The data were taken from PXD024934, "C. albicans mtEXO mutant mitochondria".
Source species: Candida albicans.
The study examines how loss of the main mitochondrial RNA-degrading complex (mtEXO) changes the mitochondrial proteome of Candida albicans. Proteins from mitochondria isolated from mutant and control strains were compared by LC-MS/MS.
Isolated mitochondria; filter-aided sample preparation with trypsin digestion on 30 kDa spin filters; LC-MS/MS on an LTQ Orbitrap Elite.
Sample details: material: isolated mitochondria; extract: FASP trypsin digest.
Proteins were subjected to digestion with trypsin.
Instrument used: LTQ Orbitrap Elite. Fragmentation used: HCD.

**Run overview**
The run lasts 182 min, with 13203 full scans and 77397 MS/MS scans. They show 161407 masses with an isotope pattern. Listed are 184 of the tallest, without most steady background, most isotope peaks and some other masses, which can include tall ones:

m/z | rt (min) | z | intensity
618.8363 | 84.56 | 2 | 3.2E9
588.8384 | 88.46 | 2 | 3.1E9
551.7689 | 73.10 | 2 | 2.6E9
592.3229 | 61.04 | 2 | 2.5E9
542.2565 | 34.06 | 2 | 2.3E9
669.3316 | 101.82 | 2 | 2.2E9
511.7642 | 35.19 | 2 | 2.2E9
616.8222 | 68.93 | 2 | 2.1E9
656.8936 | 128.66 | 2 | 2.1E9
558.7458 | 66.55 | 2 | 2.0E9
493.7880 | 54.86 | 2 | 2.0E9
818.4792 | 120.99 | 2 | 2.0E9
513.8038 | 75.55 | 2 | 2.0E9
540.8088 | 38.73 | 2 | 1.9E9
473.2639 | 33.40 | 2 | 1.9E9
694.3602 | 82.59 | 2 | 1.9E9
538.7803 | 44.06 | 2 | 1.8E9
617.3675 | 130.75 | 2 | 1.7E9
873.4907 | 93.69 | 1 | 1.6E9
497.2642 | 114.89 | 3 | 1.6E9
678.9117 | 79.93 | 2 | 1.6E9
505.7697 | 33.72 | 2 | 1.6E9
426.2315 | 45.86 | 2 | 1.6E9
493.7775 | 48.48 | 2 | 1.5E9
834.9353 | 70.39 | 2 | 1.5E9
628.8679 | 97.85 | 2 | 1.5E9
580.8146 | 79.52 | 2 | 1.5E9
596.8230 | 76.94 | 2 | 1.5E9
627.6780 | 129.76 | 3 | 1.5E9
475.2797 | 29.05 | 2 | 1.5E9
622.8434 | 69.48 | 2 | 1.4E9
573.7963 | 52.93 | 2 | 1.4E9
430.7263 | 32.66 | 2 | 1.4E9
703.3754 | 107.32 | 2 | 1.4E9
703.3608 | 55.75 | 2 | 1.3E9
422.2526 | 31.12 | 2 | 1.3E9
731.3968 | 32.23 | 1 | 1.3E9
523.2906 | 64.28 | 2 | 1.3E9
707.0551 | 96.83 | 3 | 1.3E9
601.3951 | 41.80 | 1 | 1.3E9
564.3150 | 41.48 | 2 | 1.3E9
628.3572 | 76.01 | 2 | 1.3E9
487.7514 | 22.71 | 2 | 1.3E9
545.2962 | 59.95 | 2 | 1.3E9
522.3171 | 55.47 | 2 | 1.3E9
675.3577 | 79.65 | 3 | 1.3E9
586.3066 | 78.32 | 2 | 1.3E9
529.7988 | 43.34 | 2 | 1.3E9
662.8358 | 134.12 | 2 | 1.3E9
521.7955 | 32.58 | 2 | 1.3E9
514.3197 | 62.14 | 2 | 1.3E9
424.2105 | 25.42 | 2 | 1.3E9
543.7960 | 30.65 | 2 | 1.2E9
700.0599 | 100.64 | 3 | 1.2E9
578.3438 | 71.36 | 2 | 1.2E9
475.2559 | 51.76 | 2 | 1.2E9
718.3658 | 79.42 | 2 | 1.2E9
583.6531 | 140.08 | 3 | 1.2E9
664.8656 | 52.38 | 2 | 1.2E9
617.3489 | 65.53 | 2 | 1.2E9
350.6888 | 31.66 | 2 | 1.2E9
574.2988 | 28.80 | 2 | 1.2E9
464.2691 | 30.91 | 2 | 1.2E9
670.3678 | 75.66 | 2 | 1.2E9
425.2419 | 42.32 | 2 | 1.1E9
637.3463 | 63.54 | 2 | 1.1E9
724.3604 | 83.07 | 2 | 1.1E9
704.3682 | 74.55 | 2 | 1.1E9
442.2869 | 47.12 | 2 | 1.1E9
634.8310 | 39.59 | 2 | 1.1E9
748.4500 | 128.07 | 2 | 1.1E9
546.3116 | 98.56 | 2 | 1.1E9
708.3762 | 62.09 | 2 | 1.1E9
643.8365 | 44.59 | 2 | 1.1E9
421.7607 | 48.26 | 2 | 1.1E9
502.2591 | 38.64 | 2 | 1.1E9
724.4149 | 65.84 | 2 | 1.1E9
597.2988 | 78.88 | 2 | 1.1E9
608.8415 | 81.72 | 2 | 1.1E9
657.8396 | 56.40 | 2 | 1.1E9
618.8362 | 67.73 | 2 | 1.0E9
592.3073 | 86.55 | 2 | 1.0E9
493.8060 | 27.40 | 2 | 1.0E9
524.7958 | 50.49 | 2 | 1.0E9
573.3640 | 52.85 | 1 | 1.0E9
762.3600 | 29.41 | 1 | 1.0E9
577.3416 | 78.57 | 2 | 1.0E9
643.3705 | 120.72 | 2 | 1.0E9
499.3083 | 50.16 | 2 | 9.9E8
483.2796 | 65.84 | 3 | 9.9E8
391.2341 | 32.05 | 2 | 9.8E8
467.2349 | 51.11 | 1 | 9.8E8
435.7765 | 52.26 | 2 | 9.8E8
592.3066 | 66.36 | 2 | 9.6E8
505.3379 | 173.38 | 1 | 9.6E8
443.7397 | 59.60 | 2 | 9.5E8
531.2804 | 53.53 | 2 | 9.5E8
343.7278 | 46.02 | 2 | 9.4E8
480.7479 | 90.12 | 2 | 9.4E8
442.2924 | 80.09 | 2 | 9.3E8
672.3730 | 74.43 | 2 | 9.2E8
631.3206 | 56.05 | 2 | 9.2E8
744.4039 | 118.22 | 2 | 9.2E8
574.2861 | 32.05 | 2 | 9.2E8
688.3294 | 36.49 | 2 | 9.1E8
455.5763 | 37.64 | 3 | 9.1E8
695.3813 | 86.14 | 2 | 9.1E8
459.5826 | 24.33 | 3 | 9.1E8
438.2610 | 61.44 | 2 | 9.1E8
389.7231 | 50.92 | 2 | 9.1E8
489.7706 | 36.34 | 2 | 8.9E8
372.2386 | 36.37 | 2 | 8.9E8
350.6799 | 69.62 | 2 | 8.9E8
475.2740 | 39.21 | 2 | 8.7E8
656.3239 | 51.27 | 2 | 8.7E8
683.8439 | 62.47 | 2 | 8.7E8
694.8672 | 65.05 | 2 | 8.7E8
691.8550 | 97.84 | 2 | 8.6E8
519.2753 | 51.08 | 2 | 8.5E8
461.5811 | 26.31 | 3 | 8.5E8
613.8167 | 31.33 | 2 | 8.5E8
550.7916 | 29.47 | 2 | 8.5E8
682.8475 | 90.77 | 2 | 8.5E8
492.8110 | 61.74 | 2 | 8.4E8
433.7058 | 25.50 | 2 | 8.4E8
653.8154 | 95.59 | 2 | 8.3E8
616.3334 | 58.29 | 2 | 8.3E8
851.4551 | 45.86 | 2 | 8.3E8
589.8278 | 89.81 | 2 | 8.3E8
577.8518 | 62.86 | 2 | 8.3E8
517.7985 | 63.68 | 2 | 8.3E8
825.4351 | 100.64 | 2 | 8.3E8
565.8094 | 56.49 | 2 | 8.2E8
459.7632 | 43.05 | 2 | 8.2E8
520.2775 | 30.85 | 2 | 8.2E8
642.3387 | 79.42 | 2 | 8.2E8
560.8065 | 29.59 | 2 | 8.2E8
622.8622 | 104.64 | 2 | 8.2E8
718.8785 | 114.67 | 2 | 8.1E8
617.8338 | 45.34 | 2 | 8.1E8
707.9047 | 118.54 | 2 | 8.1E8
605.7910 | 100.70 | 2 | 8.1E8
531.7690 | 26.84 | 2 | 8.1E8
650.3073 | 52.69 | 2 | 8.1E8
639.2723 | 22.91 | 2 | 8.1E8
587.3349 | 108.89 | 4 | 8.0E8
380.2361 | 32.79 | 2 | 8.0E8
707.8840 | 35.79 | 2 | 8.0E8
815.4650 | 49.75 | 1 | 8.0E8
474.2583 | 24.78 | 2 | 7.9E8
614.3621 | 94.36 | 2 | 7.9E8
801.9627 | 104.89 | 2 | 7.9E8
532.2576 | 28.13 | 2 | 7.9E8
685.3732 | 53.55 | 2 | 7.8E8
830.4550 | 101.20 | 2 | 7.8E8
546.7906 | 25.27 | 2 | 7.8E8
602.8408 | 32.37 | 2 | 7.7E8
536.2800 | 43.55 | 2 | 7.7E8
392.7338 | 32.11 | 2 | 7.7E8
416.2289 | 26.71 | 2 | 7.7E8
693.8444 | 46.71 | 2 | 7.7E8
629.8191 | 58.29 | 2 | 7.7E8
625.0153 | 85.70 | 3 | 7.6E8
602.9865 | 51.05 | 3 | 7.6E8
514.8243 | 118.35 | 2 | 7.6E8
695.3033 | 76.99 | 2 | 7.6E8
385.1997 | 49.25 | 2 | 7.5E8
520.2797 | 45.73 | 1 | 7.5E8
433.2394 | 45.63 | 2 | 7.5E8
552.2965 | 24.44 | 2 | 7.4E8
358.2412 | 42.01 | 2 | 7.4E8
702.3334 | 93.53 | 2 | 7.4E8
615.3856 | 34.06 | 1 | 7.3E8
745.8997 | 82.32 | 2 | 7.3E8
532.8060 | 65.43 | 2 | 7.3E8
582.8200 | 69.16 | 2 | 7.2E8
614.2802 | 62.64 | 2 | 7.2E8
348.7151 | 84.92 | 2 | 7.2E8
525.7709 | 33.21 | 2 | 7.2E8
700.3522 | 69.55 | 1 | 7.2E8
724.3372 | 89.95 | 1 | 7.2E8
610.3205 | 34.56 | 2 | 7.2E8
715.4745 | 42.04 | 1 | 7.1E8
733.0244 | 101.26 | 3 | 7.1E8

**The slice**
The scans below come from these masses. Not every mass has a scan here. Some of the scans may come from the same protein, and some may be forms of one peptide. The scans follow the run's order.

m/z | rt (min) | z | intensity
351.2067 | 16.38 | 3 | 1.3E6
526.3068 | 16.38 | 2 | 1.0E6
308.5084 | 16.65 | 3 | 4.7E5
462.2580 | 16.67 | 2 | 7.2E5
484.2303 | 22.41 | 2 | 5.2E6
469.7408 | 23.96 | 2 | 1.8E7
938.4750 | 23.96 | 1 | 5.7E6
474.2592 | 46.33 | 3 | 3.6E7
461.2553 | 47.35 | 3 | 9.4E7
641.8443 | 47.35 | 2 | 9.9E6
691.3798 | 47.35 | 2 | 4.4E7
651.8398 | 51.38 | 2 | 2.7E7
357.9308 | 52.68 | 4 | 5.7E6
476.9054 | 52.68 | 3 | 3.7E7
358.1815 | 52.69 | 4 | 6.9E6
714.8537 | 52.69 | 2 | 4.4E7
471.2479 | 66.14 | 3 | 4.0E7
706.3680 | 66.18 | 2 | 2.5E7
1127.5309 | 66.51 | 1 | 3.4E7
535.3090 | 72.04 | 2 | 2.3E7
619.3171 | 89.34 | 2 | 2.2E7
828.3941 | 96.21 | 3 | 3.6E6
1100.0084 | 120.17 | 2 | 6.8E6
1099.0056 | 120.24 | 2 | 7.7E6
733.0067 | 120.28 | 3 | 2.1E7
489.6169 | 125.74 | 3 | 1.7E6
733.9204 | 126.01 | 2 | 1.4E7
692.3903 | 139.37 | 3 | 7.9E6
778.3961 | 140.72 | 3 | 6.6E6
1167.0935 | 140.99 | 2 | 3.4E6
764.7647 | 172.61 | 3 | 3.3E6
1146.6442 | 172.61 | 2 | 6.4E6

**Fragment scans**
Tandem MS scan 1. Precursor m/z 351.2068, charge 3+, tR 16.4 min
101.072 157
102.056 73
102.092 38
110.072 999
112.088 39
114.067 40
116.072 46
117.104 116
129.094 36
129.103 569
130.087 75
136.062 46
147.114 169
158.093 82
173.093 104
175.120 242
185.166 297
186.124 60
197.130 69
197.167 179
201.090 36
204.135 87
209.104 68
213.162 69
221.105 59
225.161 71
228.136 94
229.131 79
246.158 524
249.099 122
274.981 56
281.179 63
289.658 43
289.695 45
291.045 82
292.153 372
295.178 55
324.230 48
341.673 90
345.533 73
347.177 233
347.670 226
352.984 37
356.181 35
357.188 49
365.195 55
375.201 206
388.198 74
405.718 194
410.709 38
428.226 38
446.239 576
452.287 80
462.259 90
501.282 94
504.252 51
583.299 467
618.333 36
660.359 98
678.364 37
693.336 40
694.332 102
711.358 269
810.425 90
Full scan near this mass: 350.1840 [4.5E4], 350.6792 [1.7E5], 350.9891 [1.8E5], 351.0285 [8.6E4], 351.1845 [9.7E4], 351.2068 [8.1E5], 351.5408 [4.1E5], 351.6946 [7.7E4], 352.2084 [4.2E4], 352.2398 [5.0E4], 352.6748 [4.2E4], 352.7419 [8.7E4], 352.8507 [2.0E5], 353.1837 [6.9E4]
ID: KIVQHAEAR
Chance of being right: 99%
Also possible: n/a
Ions assigned: immonium Q = 101.072; immonium E = 102.056; immonium H = 110.072; immonium R-NH3 = 112.088; y1-NH3 = 158.093; int. AE-CO = 173.093; y1 = 175.120; int. IV-CO = 185.166; int. AE = 201.090; int. HA = 209.104; int. IV = 213.162; b2-NH3 = 225.161; int. VQ = 228.136; y2-NH3 = 229.131; y2 = 246.158; y5^2+ = 292.153; b5-NH3^2+ = 295.178; b3-NH3 = 324.230; prec-NH3^3+ = 345.533; y6-H2O^2+ = 347.177; y6-NH3^2+ = 347.670; y6^2+ = 356.181; y3-H2O = 357.188; int. VQH = 365.195; y3 = 375.201; y7^2+ = 405.718; y4-H2O = 428.226; y4 = 446.239; b4-NH3 = 452.287; y8^2+ = 462.259; y5 = 583.299; y6-NH3 = 694.332; y6 = 711.358; y7 = 810.425

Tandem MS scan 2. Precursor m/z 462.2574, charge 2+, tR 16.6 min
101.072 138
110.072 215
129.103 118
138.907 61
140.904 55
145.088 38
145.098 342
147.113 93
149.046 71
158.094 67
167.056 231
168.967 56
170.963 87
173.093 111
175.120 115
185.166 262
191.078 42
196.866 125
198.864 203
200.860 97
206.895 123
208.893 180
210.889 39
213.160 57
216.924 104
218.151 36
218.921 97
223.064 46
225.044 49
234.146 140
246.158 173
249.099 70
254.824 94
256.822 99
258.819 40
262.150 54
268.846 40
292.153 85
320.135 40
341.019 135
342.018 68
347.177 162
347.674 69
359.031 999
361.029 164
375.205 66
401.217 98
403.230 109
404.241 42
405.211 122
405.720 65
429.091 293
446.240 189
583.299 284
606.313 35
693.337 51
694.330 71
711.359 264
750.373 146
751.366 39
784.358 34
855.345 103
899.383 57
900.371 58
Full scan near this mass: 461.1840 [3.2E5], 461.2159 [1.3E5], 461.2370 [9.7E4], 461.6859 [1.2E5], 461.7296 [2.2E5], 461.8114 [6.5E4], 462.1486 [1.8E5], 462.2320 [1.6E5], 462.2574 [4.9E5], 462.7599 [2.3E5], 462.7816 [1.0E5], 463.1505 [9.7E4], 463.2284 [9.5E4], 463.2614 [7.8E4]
Compared with scan 1, the neutral mass is about 128.10 Da lighter. The peaks in common include that scan's y1, y2, y3, y4, y5, y5^2+, y6 and y7^2+.
ID: IVQHAEAR
Chance of being right: 99%
Also possible: n/a
Ions assigned: immonium Q = 101.072; immonium H = 110.072; y1-NH3 = 158.094; y1 = 175.120; a2 = 185.166; b2 = 213.160; y2 = 246.158; y5^2+ = 292.153; y6-H2O^2+ = 347.177; y6-NH3^2+ = 347.674; y3 = 375.205; y7^2+ = 405.720; y4 = 446.240; y5 = 583.299; y6-H2O = 693.337; y6-NH3 = 694.330; y6 = 711.359

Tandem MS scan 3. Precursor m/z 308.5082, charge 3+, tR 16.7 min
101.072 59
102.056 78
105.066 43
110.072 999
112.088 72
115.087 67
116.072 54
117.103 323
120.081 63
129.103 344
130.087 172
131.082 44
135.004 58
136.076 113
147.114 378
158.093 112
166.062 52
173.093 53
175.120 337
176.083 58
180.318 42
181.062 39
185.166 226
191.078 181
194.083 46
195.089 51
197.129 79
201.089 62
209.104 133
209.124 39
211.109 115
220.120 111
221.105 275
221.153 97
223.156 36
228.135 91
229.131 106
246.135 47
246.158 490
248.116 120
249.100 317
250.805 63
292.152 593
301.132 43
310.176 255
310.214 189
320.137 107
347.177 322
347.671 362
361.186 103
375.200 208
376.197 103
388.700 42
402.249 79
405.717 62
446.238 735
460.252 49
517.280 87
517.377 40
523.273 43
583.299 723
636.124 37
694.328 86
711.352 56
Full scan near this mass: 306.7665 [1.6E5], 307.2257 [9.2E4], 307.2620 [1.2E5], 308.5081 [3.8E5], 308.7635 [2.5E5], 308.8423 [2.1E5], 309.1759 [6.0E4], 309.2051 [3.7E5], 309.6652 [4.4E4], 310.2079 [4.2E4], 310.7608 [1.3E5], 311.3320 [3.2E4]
Same neutral mass as scan 2, at another charge and at about the same time. Shared peaks include scan 2's y1, y2, y3, y4, y5, y5^2+, y6 and y7^2+.
ID: IVQHAEAR
Chance of being right: 99%
Also possible: n/a
Ions assigned: immonium Q = 101.072; immonium E = 102.056; immonium H = 110.072; immonium R-NH3 = 112.088; y1-NH3 = 158.093; int. AE-CO = 173.093; y1 = 175.120; a2 = 185.166; int. AE = 201.089; int. HA = 209.104; int. VQ = 228.135; y2-NH3 = 229.131; y2 = 246.158; y5^2+ = 292.152; y6-H2O^2+ = 347.177; y6-NH3^2+ = 347.671; y3 = 375.200; y7^2+ = 405.717; y4 = 446.238; y5 = 583.299; y6-NH3 = 694.328; y6 = 711.352

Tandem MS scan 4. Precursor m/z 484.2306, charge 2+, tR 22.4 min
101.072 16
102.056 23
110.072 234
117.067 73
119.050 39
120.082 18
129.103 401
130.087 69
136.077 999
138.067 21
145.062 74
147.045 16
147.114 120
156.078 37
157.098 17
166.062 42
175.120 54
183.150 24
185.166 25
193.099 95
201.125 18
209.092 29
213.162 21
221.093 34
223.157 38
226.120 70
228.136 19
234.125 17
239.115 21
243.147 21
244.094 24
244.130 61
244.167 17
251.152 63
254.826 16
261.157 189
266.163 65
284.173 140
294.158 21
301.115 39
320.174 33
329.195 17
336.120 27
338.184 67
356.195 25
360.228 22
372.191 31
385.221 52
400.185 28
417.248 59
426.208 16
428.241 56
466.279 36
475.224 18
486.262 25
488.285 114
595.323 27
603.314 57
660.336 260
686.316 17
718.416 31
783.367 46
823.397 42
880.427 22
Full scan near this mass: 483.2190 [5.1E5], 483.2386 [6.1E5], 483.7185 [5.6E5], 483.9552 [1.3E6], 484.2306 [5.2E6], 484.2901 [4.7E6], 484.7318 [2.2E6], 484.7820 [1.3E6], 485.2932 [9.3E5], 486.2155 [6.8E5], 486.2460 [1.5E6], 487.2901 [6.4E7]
ID: SGYGDAGVNK
Chance of being right: 99%
Also possible: n/a
Ions assigned: a2 = 117.067; y1-H2O = 129.103; y1-NH3 = 130.087; immonium Y = 136.077; b2 = 145.062; y1 = 147.114; int. GV = 157.098; int. GY-CO = 193.099; int. GY = 221.093; int. AGV = 228.136; y2-H2O = 243.147; int. GDA = 244.094; y2-NH3 = 244.130; y2 = 261.157; int. GDAG = 301.115; int. YGD = 336.120; y3 = 360.228; y4 = 417.248; prec-H2O^2+ = 475.224; y5 = 488.285; y6 = 603.314; y7 = 660.336; y8 = 823.397; y9 = 880.427

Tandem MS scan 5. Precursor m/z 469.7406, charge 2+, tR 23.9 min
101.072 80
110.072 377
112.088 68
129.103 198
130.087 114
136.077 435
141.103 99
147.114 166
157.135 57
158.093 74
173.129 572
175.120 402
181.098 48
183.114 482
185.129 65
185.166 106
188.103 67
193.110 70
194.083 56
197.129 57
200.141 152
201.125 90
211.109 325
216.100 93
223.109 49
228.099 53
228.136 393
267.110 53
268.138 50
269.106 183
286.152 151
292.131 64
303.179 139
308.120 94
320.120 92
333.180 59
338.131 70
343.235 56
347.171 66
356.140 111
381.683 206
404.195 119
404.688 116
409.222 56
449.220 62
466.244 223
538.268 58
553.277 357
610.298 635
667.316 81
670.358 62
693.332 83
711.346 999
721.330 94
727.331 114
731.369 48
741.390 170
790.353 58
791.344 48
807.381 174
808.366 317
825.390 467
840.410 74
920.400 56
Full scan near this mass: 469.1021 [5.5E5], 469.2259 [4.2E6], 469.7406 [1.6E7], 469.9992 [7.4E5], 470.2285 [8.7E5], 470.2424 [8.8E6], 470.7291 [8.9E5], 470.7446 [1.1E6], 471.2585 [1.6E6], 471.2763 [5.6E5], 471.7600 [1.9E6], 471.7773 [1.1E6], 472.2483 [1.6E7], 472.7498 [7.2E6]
ID: LNTGSYQR
Chance of being right: 99%
Also possible: n/a
Ions assigned: immonium Q = 101.072; immonium R-NH3 = 112.088; immonium Y = 136.077; y1-NH3 = 158.093; y1 = 175.120; int. NT-CO = 188.103; a2 = 200.141; b2-NH3 = 211.109; int. NT = 216.100; b2 = 228.136; y4-H2O^2+ = 268.138; y2-NH3 = 286.152; int. YQ = 292.131; y2 = 303.179; y6-H2O^2+ = 347.171; y7-H2O^2+ = 404.195; y7-NH3^2+ = 404.688; y3-NH3 = 449.220; y3 = 466.244; y4 = 553.277; y5 = 610.298; y6-H2O = 693.332; y6 = 711.346; y7-H2O = 807.381; y7-NH3 = 808.366; y7 = 825.390

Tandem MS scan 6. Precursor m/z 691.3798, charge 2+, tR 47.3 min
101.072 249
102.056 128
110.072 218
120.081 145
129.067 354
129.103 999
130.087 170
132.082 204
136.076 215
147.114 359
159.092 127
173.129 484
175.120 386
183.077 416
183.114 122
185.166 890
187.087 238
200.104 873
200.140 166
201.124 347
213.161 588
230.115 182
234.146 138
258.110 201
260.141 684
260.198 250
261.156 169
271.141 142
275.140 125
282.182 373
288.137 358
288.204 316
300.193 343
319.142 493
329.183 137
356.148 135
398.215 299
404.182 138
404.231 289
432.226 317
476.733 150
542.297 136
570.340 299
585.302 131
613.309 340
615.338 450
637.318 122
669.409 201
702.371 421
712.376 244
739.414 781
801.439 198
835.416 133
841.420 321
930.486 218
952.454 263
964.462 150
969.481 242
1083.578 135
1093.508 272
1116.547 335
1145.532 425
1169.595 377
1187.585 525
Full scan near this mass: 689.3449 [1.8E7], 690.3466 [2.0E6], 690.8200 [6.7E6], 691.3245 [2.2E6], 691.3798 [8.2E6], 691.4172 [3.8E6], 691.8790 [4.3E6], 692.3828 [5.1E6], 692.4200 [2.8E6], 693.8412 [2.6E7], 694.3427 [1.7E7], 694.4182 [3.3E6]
ID: VLSLQEVSQHNK
Chance of being right: 99%
Also possible: n/a
Ions assigned: immonium Q = 101.072; immonium E = 102.056; immonium H = 110.072; y1-H2O = 129.103; y1-NH3 = 130.087; y1 = 147.114; a2 = 185.166; b2 = 213.161; y2 = 261.156; b3-H2O = 282.182; b3 = 300.193; int. SLQ = 329.183; y3 = 398.215; y8-NH3^2+ = 476.733; y10^2+ = 585.302; y5 = 613.309; y6 = 712.376; y7 = 841.420; y8-NH3 = 952.454; y8 = 969.481; y10 = 1169.595

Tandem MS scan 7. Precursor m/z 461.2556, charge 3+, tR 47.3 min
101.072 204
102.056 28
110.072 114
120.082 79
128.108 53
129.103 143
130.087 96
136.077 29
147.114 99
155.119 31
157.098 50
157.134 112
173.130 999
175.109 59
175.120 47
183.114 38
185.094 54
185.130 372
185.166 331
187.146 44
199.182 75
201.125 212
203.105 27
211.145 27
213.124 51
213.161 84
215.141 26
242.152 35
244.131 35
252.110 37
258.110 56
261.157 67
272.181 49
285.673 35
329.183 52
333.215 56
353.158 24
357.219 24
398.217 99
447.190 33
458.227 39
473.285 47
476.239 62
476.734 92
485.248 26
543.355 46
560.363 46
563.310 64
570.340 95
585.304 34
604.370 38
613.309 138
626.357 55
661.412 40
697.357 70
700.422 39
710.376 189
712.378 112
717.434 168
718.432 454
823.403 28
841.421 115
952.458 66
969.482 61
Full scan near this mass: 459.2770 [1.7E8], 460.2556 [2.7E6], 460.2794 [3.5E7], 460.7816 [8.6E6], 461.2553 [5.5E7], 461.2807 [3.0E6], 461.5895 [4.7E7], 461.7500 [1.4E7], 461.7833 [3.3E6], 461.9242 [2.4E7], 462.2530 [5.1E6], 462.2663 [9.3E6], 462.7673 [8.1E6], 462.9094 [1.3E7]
Same neutral mass as scan 6, in a different charge state and at about the same time. Shared peaks include scan 6's y1, y2, y3, y5, y6, y7, y8 and y10^2+.
ID: VLSLQEVSQHNK
Chance of being right: 99%
Also possible: n/a
Ions assigned: immonium Q = 101.072; immonium E = 102.056; immonium H = 110.072; y1-H2O = 129.103; y1-NH3 = 130.087; y1 = 147.114; a2 = 185.166; b2 = 213.161; y2-NH3 = 244.131; y2 = 261.157; int. SLQ = 329.183; int. SQH = 353.158; y3 = 398.217; int. SLQE = 458.227; y8-H2O^2+ = 476.239; y8-NH3^2+ = 476.734; y8^2+ = 485.248; y10^2+ = 585.304; y5 = 613.309; y6 = 712.378; y7 = 841.421; y8-NH3 = 952.458; y8 = 969.482

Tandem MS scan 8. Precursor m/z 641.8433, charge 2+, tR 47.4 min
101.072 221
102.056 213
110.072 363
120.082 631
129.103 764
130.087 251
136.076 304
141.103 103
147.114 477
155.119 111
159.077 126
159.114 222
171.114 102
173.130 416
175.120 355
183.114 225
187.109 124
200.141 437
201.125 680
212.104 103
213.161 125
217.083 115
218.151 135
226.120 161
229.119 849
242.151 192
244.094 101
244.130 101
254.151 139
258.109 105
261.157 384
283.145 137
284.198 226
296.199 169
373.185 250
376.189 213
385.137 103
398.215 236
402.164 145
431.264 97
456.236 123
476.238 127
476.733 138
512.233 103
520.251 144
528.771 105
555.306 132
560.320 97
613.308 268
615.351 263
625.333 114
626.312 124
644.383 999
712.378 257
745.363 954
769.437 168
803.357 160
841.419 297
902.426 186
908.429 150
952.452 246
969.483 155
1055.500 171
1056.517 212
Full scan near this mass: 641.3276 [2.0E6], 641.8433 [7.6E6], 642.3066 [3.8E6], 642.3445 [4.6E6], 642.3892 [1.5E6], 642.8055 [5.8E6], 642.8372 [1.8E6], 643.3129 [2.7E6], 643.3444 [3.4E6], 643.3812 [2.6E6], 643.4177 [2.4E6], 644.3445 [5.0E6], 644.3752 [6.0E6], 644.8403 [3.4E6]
Against scan 7, this peptide measures about 99.07 Da lighter. The two peak together, so the shorter may have broken off the longer in the ion source. The peaks in common include scan 7's y1, y2, y3, y5, y6, y7 and y8.
ID: LSLQEVSQHNK
Chance of being right: 99%
Also possible: n/a
Ions assigned: immonium Q = 101.072; immonium E = 102.056; immonium H = 110.072; y1-H2O = 129.103; y1-NH3 = 130.087; y1 = 147.114; a2 = 173.130; b2-H2O = 183.114; b2 = 201.125; y2-NH3 = 244.130; y2 = 261.157; b3-H2O = 296.199; y3 = 398.215; y8-H2O^2+ = 476.238; y8-NH3^2+ = 476.733; y5 = 613.308; y6 = 712.378; y7 = 841.419; y8-NH3 = 952.452; y8 = 969.483

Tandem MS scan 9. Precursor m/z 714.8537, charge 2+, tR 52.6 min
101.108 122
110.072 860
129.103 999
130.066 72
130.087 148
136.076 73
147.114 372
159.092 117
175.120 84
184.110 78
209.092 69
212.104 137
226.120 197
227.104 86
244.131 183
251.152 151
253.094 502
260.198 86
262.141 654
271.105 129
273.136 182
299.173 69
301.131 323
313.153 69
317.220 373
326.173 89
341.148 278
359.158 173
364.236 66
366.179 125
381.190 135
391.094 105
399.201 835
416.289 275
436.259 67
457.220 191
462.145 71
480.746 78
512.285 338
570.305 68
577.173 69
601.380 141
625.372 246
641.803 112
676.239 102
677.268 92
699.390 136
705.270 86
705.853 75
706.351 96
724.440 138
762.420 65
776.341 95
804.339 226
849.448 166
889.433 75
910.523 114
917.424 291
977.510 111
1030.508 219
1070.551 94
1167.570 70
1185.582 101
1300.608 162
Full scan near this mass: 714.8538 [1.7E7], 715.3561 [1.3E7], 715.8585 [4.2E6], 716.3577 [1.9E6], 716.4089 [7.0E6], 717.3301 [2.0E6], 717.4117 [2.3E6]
ID: KDDC[Carbamidomethyl]WVIIHDK
Chance of being right: 99%
Also possible: n/a
Ions assigned: a1 = 101.108; immonium H = 110.072; y1-H2O = 129.103; y1-NH3 = 130.087; y1 = 147.114; immonium W = 159.092; b2-H2O = 226.120; b2-NH3 = 227.104; b2 = 244.131; int. IH = 251.152; int. HD = 253.094; y2 = 262.141; b3-H2O = 341.148; b3 = 359.158; int. IIH = 364.236; int. IHD = 366.179; y3-H2O = 381.190; int. DDC[Carbamidomethyl] = 391.094; y3 = 399.201; int. DC[Carbamidomethyl]W = 462.145; y4 = 512.285; int. DDC[Carbamidomethyl]W = 577.173; y5 = 625.372; b10^2+ = 641.803; b5 = 705.270; prec-H2O^2+ = 705.853; prec-H2O^2+ iso1 = 706.351; y6 = 724.440; a6 = 776.341; b6 = 804.339; a7 = 889.433; y7 = 910.523; b7 = 917.424; b8 = 1030.508; y8 = 1070.551; b9 = 1167.570; y9 = 1185.582; y10 = 1300.608

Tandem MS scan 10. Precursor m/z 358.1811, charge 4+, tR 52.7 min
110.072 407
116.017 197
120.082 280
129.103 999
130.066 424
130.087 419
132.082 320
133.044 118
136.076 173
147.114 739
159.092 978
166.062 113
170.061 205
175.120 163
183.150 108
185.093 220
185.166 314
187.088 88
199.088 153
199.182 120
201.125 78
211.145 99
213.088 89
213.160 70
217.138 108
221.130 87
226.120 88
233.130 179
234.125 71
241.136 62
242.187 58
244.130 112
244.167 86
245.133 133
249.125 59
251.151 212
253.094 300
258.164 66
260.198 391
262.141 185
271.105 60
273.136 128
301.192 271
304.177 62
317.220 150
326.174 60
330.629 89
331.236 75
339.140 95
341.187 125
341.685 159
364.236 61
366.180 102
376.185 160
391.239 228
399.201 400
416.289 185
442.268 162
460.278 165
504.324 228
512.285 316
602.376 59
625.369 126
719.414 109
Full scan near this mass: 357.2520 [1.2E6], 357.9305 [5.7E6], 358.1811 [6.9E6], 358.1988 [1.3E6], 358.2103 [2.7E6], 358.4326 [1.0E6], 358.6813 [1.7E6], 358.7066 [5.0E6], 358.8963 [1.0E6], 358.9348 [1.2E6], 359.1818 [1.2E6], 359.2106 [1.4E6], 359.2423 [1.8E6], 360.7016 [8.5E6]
ID: KDDC[Carbamidomethyl]WVIIHDK selected as M+1
Chance of being right: 99%
Also possible: n/a
Ions assigned: immonium H = 110.072; y1-H2O = 129.103; y1-NH3 = 130.087; immonium C(cam) = 133.044; y1 = 147.114; immonium W = 159.092; b2-H2O = 226.120; b2 = 244.130; y2 = 262.141; y7^3+ = 304.177; int. IIH = 364.236; int. IHD = 366.180; y3 = 399.201; y4 = 512.285; y5 = 625.369

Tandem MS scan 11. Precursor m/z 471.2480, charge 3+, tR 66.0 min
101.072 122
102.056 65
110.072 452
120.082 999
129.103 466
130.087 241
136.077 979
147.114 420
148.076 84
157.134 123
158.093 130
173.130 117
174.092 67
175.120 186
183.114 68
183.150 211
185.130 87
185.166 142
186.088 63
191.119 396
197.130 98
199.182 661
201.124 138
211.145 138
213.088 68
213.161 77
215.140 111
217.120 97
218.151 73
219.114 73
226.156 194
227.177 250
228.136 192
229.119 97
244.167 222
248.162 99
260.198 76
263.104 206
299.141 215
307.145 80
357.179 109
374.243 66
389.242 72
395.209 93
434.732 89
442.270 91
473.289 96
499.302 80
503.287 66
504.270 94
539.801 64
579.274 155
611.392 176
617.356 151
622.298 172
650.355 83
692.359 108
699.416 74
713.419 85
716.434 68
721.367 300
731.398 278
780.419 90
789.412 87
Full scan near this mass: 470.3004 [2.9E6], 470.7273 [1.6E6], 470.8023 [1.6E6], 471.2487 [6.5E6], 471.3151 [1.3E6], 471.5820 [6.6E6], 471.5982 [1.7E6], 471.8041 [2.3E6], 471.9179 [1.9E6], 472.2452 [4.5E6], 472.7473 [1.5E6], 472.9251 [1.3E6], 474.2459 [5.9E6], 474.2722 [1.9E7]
ID: AFDPIHPGDTLTK
Chance of being right: 99%
Also possible: n/a
Ions assigned: immonium H = 110.072; immonium F = 120.082; y1-H2O = 129.103; y1-NH3 = 130.087; y1 = 147.114; a2 = 191.119; b2 = 219.114; y2 = 248.162; y8^2+ = 434.732; y10^2+ = 539.801; y7 = 731.398

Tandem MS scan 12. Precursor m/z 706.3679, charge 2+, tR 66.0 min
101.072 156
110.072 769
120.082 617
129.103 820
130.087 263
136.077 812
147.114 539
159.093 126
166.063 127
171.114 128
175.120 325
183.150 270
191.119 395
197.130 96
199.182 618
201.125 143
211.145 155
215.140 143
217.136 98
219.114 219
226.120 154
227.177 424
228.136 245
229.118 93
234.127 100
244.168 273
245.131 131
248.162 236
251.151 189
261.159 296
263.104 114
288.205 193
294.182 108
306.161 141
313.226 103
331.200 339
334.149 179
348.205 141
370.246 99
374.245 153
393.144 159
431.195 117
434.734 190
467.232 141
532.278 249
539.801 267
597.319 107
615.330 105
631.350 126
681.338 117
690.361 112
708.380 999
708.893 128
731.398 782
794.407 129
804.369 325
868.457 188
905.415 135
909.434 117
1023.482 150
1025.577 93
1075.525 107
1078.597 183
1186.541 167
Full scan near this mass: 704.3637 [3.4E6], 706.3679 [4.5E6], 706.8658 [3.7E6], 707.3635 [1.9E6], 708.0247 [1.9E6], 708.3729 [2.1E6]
Same neutral mass as scan 11, at another charge and at about the same time. The peaks in common include scan 11's b2, y1, y2, y7, y8^2+ and y10^2+.
ID: AFDPIHPGDTLTK
Chance of being right: 99%
Also possible: n/a
Ions assigned: immonium H = 110.072; immonium F = 120.082; y1-H2O = 129.103; y1-NH3 = 130.087; y1 = 147.114; a2 = 191.119; b2 = 219.114; y2 = 248.162; int. PIH = 348.205; b4 = 431.195; y8^2+ = 434.734; y10^2+ = 539.801; y11^2+ = 597.319; b6 = 681.338; y7 = 731.398; y8 = 868.457; y10 = 1078.597

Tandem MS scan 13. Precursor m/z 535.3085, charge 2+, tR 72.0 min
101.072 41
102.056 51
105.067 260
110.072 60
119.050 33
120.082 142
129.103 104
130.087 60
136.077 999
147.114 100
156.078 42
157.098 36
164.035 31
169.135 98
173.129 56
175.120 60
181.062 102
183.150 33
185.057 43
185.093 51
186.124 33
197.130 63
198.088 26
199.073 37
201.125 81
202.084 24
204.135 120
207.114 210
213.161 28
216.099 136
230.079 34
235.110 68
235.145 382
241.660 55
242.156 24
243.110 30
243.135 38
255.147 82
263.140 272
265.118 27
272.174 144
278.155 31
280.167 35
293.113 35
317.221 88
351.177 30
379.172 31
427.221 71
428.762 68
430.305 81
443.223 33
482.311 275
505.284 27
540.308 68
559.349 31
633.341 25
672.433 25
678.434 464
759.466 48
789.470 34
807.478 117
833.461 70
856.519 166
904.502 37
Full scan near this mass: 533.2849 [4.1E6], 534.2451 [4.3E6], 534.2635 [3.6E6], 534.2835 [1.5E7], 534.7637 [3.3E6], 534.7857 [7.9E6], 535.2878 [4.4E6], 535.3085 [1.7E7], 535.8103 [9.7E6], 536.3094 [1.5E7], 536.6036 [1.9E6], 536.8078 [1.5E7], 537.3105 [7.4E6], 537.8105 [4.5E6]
ID: VYEPVPLPR
Chance of being right: 99%
Also possible: n/a
Ions assigned: immonium E = 102.056; immonium Y = 136.077; int. PV-CO = 169.135; y1 = 175.120; int. PV = 197.130; a2 = 235.145; y4^2+ = 241.660; y2-NH3 = 255.147; b2 = 263.140; int. YE-CO = 265.118; y2 = 272.174; int. YE = 293.113; y4 = 482.311; y6 = 678.434; y7-H2O = 789.470; y7 = 807.478

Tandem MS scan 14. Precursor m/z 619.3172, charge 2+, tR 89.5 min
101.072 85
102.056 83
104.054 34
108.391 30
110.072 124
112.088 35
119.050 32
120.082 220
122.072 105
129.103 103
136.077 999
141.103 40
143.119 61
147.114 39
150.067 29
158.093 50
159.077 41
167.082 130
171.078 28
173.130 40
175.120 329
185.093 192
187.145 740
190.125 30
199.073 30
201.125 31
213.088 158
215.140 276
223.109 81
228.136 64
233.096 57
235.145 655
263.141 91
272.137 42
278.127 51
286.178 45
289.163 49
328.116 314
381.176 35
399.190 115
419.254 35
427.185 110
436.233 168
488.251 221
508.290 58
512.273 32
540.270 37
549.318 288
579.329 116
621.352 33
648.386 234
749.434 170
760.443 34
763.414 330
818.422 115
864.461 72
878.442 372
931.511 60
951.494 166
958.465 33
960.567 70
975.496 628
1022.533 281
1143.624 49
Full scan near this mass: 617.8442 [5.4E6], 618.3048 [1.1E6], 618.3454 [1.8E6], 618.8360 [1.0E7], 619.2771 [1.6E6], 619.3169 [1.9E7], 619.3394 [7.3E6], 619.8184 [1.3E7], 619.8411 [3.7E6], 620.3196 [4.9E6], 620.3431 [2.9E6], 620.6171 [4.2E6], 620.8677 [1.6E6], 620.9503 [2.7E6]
ID: YVPDDVLFNR
Chance of being right: 99%
Also possible: n/a
Ions assigned: immonium R-NH3 = 112.088; immonium F = 120.082; immonium Y = 136.077; y1-NH3 = 158.093; y1 = 175.120; int. PD-CO = 185.093; int. PD = 213.088; a2 = 235.145; b2 = 263.141; y2-NH3 = 272.137; y2 = 289.163; int. PDD = 328.116; int. VPDD = 427.185; y3 = 436.233; y8^2+ = 488.251; int. PDDVL = 540.270; y4 = 549.318; y5 = 648.386; y6 = 763.414; y7 = 878.442; y8-NH3 = 958.465; y8 = 975.496
Probable second peptide in the scan: TLASDGIAGLYR, 2+, precursor 618.83. Ions: b2 = 215.140; b3 = 286.178; y4 = 508.290; y5 = 579.329; y7 = 749.434; y8 = 864.461; y9 = 951.494; y10 = 1022.533

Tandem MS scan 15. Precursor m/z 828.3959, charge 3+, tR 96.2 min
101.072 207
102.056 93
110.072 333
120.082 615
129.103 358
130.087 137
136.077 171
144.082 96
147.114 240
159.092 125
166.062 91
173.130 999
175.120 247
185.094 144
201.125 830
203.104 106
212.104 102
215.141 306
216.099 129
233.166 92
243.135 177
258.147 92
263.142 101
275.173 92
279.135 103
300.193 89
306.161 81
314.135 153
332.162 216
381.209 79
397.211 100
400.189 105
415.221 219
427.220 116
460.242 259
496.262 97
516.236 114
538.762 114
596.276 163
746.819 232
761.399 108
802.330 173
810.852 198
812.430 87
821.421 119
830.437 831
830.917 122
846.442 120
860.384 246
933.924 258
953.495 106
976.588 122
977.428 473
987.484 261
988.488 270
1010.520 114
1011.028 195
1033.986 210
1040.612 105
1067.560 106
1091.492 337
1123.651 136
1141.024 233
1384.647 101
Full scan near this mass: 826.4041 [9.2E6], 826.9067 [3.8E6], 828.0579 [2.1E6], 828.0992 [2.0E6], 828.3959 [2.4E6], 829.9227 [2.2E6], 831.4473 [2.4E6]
ID: SIVDLSFVQGEDDEADRSQGSAR selected as M+2
Chance of being right: 99%
Also possible: n/a
Ions assigned: immonium Q = 101.072; immonium E = 102.056; immonium F = 120.082; a2 = 173.130; y1 = 175.120; b2 = 201.125; int. SQ = 216.099; b3 = 300.193; y7^2+ = 381.209; b4-H2O = 397.211; b4 = 415.221; y10^2+ = 538.762; y11^2+ = 596.276; y14^2+ = 746.819; y7 = 761.399; y15-NH3^2+ = 802.330; y15^2+ = 810.852; y16^2+ = 860.384; y17^2+ = 933.924; y18^2+ = 977.428; y19^2+ = 1033.986; y20^2+ = 1091.492; y21^2+ = 1141.024

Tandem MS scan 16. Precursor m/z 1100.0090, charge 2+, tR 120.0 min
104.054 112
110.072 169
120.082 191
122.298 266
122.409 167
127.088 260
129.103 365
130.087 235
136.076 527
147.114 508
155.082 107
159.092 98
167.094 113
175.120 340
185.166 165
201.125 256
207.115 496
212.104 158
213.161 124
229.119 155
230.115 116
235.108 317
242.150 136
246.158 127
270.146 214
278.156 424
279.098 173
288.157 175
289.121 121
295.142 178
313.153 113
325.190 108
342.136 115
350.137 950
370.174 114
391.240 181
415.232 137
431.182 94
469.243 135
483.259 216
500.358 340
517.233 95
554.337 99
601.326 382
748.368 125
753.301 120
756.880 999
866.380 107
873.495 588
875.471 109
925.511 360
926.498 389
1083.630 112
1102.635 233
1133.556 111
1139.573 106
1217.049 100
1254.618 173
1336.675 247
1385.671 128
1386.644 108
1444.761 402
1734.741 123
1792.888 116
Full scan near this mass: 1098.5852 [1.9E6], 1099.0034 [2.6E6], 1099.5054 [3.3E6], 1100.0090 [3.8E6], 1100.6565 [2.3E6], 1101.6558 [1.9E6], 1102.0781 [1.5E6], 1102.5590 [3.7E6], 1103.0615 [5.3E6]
ID: AYDLSDFMDEHPGGSAIIMK selected as M+2
Chance of being right: 90%
Also possible: n/a
Ions assigned: immonium M = 104.054; immonium H = 110.072; immonium F = 120.082; y1-H2O = 129.103; y1-NH3 = 130.087; immonium Y = 136.076; y1 = 147.114; a2 = 207.115; int. PGG = 212.104; b2 = 235.108; y2 = 278.156; b3 = 350.137; int. PGGSA = 370.174; y3 = 391.240; int. DLSD = 431.182; int. PGGSAI = 483.259; y9 = 873.495; y12 = 1254.618; y13 = 1385.671

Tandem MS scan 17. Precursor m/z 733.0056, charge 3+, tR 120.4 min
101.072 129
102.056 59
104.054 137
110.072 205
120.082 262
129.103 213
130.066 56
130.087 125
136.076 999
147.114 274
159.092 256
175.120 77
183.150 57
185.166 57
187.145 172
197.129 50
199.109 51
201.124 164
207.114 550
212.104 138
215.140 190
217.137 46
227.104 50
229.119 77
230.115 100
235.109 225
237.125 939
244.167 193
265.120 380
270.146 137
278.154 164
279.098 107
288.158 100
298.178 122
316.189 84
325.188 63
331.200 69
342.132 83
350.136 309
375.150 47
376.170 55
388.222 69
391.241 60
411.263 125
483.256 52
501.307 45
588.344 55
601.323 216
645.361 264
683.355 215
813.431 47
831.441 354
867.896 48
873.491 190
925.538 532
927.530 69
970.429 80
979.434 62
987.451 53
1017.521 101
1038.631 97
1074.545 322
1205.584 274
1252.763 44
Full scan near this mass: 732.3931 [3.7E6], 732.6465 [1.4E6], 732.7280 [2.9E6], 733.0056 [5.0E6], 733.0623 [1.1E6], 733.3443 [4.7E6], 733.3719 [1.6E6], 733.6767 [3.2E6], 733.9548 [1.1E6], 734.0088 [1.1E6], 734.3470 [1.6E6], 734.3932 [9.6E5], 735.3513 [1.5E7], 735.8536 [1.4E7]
ID: AYDLSDFMDEHPGGSAIIMK
Chance of being right: 90%
Also possible: n/a
Ions assigned: immonium E = 102.056; immonium M = 104.054; immonium H = 110.072; immonium F = 120.082; y1-H2O = 129.103; y1-NH3 = 130.087; immonium Y = 136.076; y1 = 147.114; a2 = 207.114; int. PGG = 212.104; b2 = 235.109; y2 = 278.154; b3 = 350.136; y3 = 391.241; int. PGGSAI = 483.256; y6-NH3 = 645.361; y16^2+ = 867.896; y9 = 873.491

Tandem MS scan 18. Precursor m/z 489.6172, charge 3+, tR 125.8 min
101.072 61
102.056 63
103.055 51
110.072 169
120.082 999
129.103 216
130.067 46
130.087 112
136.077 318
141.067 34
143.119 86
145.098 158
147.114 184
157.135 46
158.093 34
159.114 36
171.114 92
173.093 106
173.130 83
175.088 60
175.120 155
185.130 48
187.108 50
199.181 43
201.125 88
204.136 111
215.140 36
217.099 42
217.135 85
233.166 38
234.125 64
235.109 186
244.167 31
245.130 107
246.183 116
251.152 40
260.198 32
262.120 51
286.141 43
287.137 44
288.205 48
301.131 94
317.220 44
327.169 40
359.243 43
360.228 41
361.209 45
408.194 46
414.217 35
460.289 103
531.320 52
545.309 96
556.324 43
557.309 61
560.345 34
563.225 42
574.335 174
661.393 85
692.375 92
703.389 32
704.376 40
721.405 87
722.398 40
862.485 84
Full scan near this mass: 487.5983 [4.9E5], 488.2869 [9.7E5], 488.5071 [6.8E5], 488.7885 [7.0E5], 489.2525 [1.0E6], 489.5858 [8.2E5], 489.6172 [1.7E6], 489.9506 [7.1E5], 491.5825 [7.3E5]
ID: VSVPFYITATALGK
Chance of being right: 90%
Also possible: n/a
Ions assigned: immonium F = 120.082; y1-H2O = 129.103; y1-NH3 = 130.087; immonium Y = 136.077; y1 = 147.114; y3^2+ = 159.114; b2 = 187.108; y2 = 204.136; y3 = 317.220; int. PFY = 408.194; y6 = 560.345; y7 = 661.393

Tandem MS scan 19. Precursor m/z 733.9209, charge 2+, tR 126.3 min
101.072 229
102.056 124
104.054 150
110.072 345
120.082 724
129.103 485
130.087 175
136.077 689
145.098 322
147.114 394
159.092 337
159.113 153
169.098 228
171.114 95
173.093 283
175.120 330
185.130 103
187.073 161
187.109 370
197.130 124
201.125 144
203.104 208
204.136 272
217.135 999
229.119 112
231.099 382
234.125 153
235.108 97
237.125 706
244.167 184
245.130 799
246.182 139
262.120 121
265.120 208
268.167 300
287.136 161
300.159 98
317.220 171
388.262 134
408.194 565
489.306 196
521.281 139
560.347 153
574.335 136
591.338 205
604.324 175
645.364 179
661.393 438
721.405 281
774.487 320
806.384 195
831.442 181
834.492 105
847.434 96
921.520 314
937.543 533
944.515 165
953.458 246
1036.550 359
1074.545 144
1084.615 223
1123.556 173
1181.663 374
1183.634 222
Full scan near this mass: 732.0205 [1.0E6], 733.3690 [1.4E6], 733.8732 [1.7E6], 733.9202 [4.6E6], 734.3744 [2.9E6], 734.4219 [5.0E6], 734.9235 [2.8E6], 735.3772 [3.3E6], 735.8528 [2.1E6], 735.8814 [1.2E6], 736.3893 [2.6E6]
The same neutral mass as scan 18, in a different charge state. The peaks in common include that scan's b2, y1, y2, y3, y6 and y7.
ID: VSVPFYITATALGK
Chance of being right: 99%
Also possible: n/a
Ions assigned: immonium F = 120.082; y1-H2O = 129.103; y1-NH3 = 130.087; immonium Y = 136.077; y1 = 147.114; a2 = 159.113; b2-H2O = 169.098; b2 = 187.109; y2 = 204.136; b3-H2O = 268.167; y3 = 317.220; y4 = 388.262; int. PFY = 408.194; y5 = 489.306; int. PFYI = 521.281; y6 = 560.347; y11^2+ = 591.338; y7 = 661.393; y8 = 774.487; y9 = 937.543; y10 = 1084.615; y11 = 1181.663

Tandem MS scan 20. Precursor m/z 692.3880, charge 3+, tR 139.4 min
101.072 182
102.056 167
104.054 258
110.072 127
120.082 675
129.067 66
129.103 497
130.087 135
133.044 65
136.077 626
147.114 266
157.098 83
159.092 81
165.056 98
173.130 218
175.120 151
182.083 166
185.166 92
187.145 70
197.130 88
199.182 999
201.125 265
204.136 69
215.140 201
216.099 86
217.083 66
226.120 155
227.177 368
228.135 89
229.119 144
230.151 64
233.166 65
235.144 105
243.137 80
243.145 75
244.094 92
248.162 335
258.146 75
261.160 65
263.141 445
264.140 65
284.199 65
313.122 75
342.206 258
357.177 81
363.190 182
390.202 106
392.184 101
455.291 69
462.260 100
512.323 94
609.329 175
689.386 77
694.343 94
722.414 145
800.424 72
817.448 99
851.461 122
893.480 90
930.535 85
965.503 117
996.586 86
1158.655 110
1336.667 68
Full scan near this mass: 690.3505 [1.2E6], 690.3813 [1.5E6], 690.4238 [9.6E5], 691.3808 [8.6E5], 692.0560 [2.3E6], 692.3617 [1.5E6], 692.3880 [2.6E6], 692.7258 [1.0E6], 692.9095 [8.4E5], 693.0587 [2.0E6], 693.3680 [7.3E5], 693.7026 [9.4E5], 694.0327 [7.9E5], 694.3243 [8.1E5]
ID: LLGVNKLEELNELFVDTK selected as M+1
Chance of being right: 98%
Also possible: n/a
Ions assigned: immonium E = 102.056; immonium F = 120.082; y1-H2O = 129.103; y1-NH3 = 130.087; y1 = 147.114; a2 = 199.182; b2 = 227.177; y2-H2O = 230.151; y2 = 248.162; b3 = 284.199; int. ELN = 357.177; y3 = 363.190; y4 = 462.260; y5 = 609.329; y6 = 722.414; y7 = 851.461; y8 = 965.503; b9 = 996.586; y11 = 1336.667

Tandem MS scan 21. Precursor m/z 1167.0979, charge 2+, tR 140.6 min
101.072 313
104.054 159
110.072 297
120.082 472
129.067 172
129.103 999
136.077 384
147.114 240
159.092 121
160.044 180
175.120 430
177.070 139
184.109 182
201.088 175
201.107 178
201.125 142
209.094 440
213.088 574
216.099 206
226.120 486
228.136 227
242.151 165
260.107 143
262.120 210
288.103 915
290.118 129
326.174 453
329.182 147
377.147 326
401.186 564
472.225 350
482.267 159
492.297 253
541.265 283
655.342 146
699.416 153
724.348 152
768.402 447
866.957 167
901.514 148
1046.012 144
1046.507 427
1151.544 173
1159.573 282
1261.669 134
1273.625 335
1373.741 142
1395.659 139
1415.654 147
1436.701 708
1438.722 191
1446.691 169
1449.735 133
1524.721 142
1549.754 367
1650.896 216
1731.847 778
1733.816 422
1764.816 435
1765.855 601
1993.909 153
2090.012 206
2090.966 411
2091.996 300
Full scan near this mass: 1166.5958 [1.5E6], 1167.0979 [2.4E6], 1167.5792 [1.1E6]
ID: NKPDISQIYNLYDFEFVAR selected as M+1
Chance of being right: 95%
Also possible: n/a
Ions assigned: immonium Q = 101.072; immonium F = 120.082; immonium Y = 136.077; y1 = 175.120; b2-NH3 = 226.120; int. PDI = 326.174; int. ISQ = 329.182; y4 = 492.297; int. PDISQ = 541.265; b6 = 655.342; y6 = 768.402; y8 = 1046.507; y9 = 1159.573; y10 = 1273.625; y11 = 1436.701; b12 = 1449.735; y12 = 1549.754; y17 = 2090.012

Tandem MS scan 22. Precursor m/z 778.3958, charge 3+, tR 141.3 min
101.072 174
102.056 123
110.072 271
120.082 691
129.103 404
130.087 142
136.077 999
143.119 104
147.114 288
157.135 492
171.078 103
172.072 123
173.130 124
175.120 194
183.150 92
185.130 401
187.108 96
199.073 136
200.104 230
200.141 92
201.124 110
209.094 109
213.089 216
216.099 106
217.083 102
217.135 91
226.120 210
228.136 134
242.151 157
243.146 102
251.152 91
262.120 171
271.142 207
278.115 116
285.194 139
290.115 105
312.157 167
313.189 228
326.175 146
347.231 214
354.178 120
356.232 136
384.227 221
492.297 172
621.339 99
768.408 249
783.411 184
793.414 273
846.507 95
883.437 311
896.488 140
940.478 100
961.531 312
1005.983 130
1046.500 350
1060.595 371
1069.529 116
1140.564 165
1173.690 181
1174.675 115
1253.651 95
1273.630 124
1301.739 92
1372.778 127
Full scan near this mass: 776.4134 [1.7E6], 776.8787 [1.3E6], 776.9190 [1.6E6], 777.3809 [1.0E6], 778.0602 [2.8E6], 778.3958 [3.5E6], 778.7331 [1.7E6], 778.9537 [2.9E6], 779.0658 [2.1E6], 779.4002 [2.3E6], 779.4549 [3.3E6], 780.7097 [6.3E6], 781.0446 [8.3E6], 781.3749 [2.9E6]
ID: NKPDISQIYNLYDFEFVAR selected as M+1
Chance of being right: 99%
Also possible: n/a
Ions assigned: immonium Q = 101.072; immonium E = 102.056; immonium F = 120.082; immonium Y = 136.077; y1 = 175.120; b2-NH3 = 226.120; b2 = 243.146; int. PDI = 326.175; y4 = 492.297; y5 = 621.339; y6 = 768.408; b7 = 783.411; y7 = 883.437; b8 = 896.488; y8 = 1046.500; y10 = 1273.630

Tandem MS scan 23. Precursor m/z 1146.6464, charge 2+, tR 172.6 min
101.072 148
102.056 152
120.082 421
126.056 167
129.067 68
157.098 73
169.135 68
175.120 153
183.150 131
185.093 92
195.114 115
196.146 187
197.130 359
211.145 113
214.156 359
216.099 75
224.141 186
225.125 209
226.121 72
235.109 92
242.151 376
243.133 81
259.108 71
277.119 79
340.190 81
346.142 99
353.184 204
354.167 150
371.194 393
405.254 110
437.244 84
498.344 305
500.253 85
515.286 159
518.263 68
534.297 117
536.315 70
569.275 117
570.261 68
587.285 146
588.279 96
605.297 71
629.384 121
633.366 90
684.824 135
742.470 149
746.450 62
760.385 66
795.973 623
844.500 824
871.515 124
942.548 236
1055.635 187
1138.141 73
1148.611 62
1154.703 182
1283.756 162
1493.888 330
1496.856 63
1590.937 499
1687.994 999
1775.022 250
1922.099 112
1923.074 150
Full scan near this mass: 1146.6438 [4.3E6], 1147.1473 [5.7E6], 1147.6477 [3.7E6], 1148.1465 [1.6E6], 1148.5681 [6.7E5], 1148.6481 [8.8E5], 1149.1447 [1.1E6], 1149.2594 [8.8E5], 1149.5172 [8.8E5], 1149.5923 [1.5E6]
ID: QLEFSPPPIEVLAELMPILR
Chance of being right: 99%
Also possible: n/a
Ions assigned: a1 = 101.072; immonium E = 102.056; immonium F = 120.082; int. SP-CO = 157.098; y1 = 175.120; int. PI-CO = 183.150; int. SP = 185.093; int. PP = 195.114; int. PI = 211.145; a2 = 214.156; b2-H2O = 224.141; b2-NH3 = 225.125; int. FS = 235.109; b2 = 242.151; int. EF-H2O = 259.108; int. EF = 277.119; int. PIE = 340.190; b3-H2O = 353.184; b3-NH3 = 354.167; b3 = 371.194; int. PPPI = 405.254; int. PPIE = 437.244; y4 = 498.344; b4-H2O = 500.253; b4 = 518.263; int. PPPIE = 534.297; int. PPIEV = 536.315; b5-H2O = 587.285; b5 = 605.297; y5 = 629.384; y11-H2O^2+ = 633.366; y6 = 742.470; y14^2+ = 795.973; y15^2+ = 844.500; y7 = 871.515; y8 = 942.548; y9 = 1055.635; prec-NH3^2+ = 1138.141; y10 = 1154.703; y11 = 1283.756; y13 = 1493.888; y14 = 1590.937; y15 = 1687.994; y16 = 1775.022; y17 = 1922.099

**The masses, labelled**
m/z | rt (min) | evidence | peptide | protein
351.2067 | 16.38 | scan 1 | KIVQHAEAR | CYB2
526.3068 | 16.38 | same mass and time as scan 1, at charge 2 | KIVQHAEAR | CYB2
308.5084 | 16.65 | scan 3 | IVQHAEAR | CYB2
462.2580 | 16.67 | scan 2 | IVQHAEAR | CYB2
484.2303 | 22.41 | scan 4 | SGYGDAGVNK | CYB2
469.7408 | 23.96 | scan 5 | LNTGSYQR | CYB2
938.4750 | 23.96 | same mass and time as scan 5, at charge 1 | LNTGSYQR | CYB2
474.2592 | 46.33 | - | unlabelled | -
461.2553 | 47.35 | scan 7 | VLSLQEVSQHNK | CYB2
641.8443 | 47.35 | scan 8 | LSLQEVSQHNK | CYB2
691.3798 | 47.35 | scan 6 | VLSLQEVSQHNK | CYB2
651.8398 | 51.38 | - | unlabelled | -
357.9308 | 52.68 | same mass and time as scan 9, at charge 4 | KDDC[Carbamidomethyl]WVIIHDK | CYB2
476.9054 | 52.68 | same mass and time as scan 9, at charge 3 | KDDC[Carbamidomethyl]WVIIHDK | CYB2
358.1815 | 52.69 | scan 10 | KDDC[Carbamidomethyl]WVIIHDK selected as M+1 | CYB2
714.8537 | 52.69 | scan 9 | KDDC[Carbamidomethyl]WVIIHDK | CYB2
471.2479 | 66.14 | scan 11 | AFDPIHPGDTLTK | CYB2
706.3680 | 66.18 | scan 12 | AFDPIHPGDTLTK | CYB2
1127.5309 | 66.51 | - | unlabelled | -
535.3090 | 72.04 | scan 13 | VYEPVPLPR | CYB2
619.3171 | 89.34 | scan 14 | YVPDDVLFNR | CYB2
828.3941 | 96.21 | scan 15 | SIVDLSFVQGEDDEADRSQGSAR selected as M+2 | CYB2
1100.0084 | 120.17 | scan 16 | AYDLSDFMDEHPGGSAIIMK selected as M+2 | CYB2
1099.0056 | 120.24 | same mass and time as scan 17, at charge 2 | AYDLSDFMDEHPGGSAIIMK | CYB2
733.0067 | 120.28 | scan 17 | AYDLSDFMDEHPGGSAIIMK | CYB2
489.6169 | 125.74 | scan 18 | VSVPFYITATALGK | CYB2
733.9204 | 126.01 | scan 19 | VSVPFYITATALGK | CYB2
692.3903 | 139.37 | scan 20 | LLGVNKLEELNELFVDTK selected as M+1 | CYB2
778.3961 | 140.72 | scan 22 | NKPDISQIYNLYDFEFVAR selected as M+1 | CYB2
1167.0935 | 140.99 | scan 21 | NKPDISQIYNLYDFEFVAR selected as M+1 | CYB2
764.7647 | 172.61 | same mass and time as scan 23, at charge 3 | QLEFSPPPIEVLAELMPILR | CYB2
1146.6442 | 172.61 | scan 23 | QLEFSPPPIEVLAELMPILR | CYB2

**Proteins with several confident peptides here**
- Scans 1, 2, 3, 4, 5, 6, 7, 8, 9, 10, 11, 12, 13, 14, 15, 16, 17, 18, 19, 20, 21, 22 and 23: 16 peptides of L-lactate dehydrogenase (cytochrome) (CYB2, Q5AKX8). These scans cover residues 2-44, 53-65, 169-187, 210-217, 242-255, 314-322, 347-369, 426-445, 489-498, 513-530 and 536-554 of its 560 residues.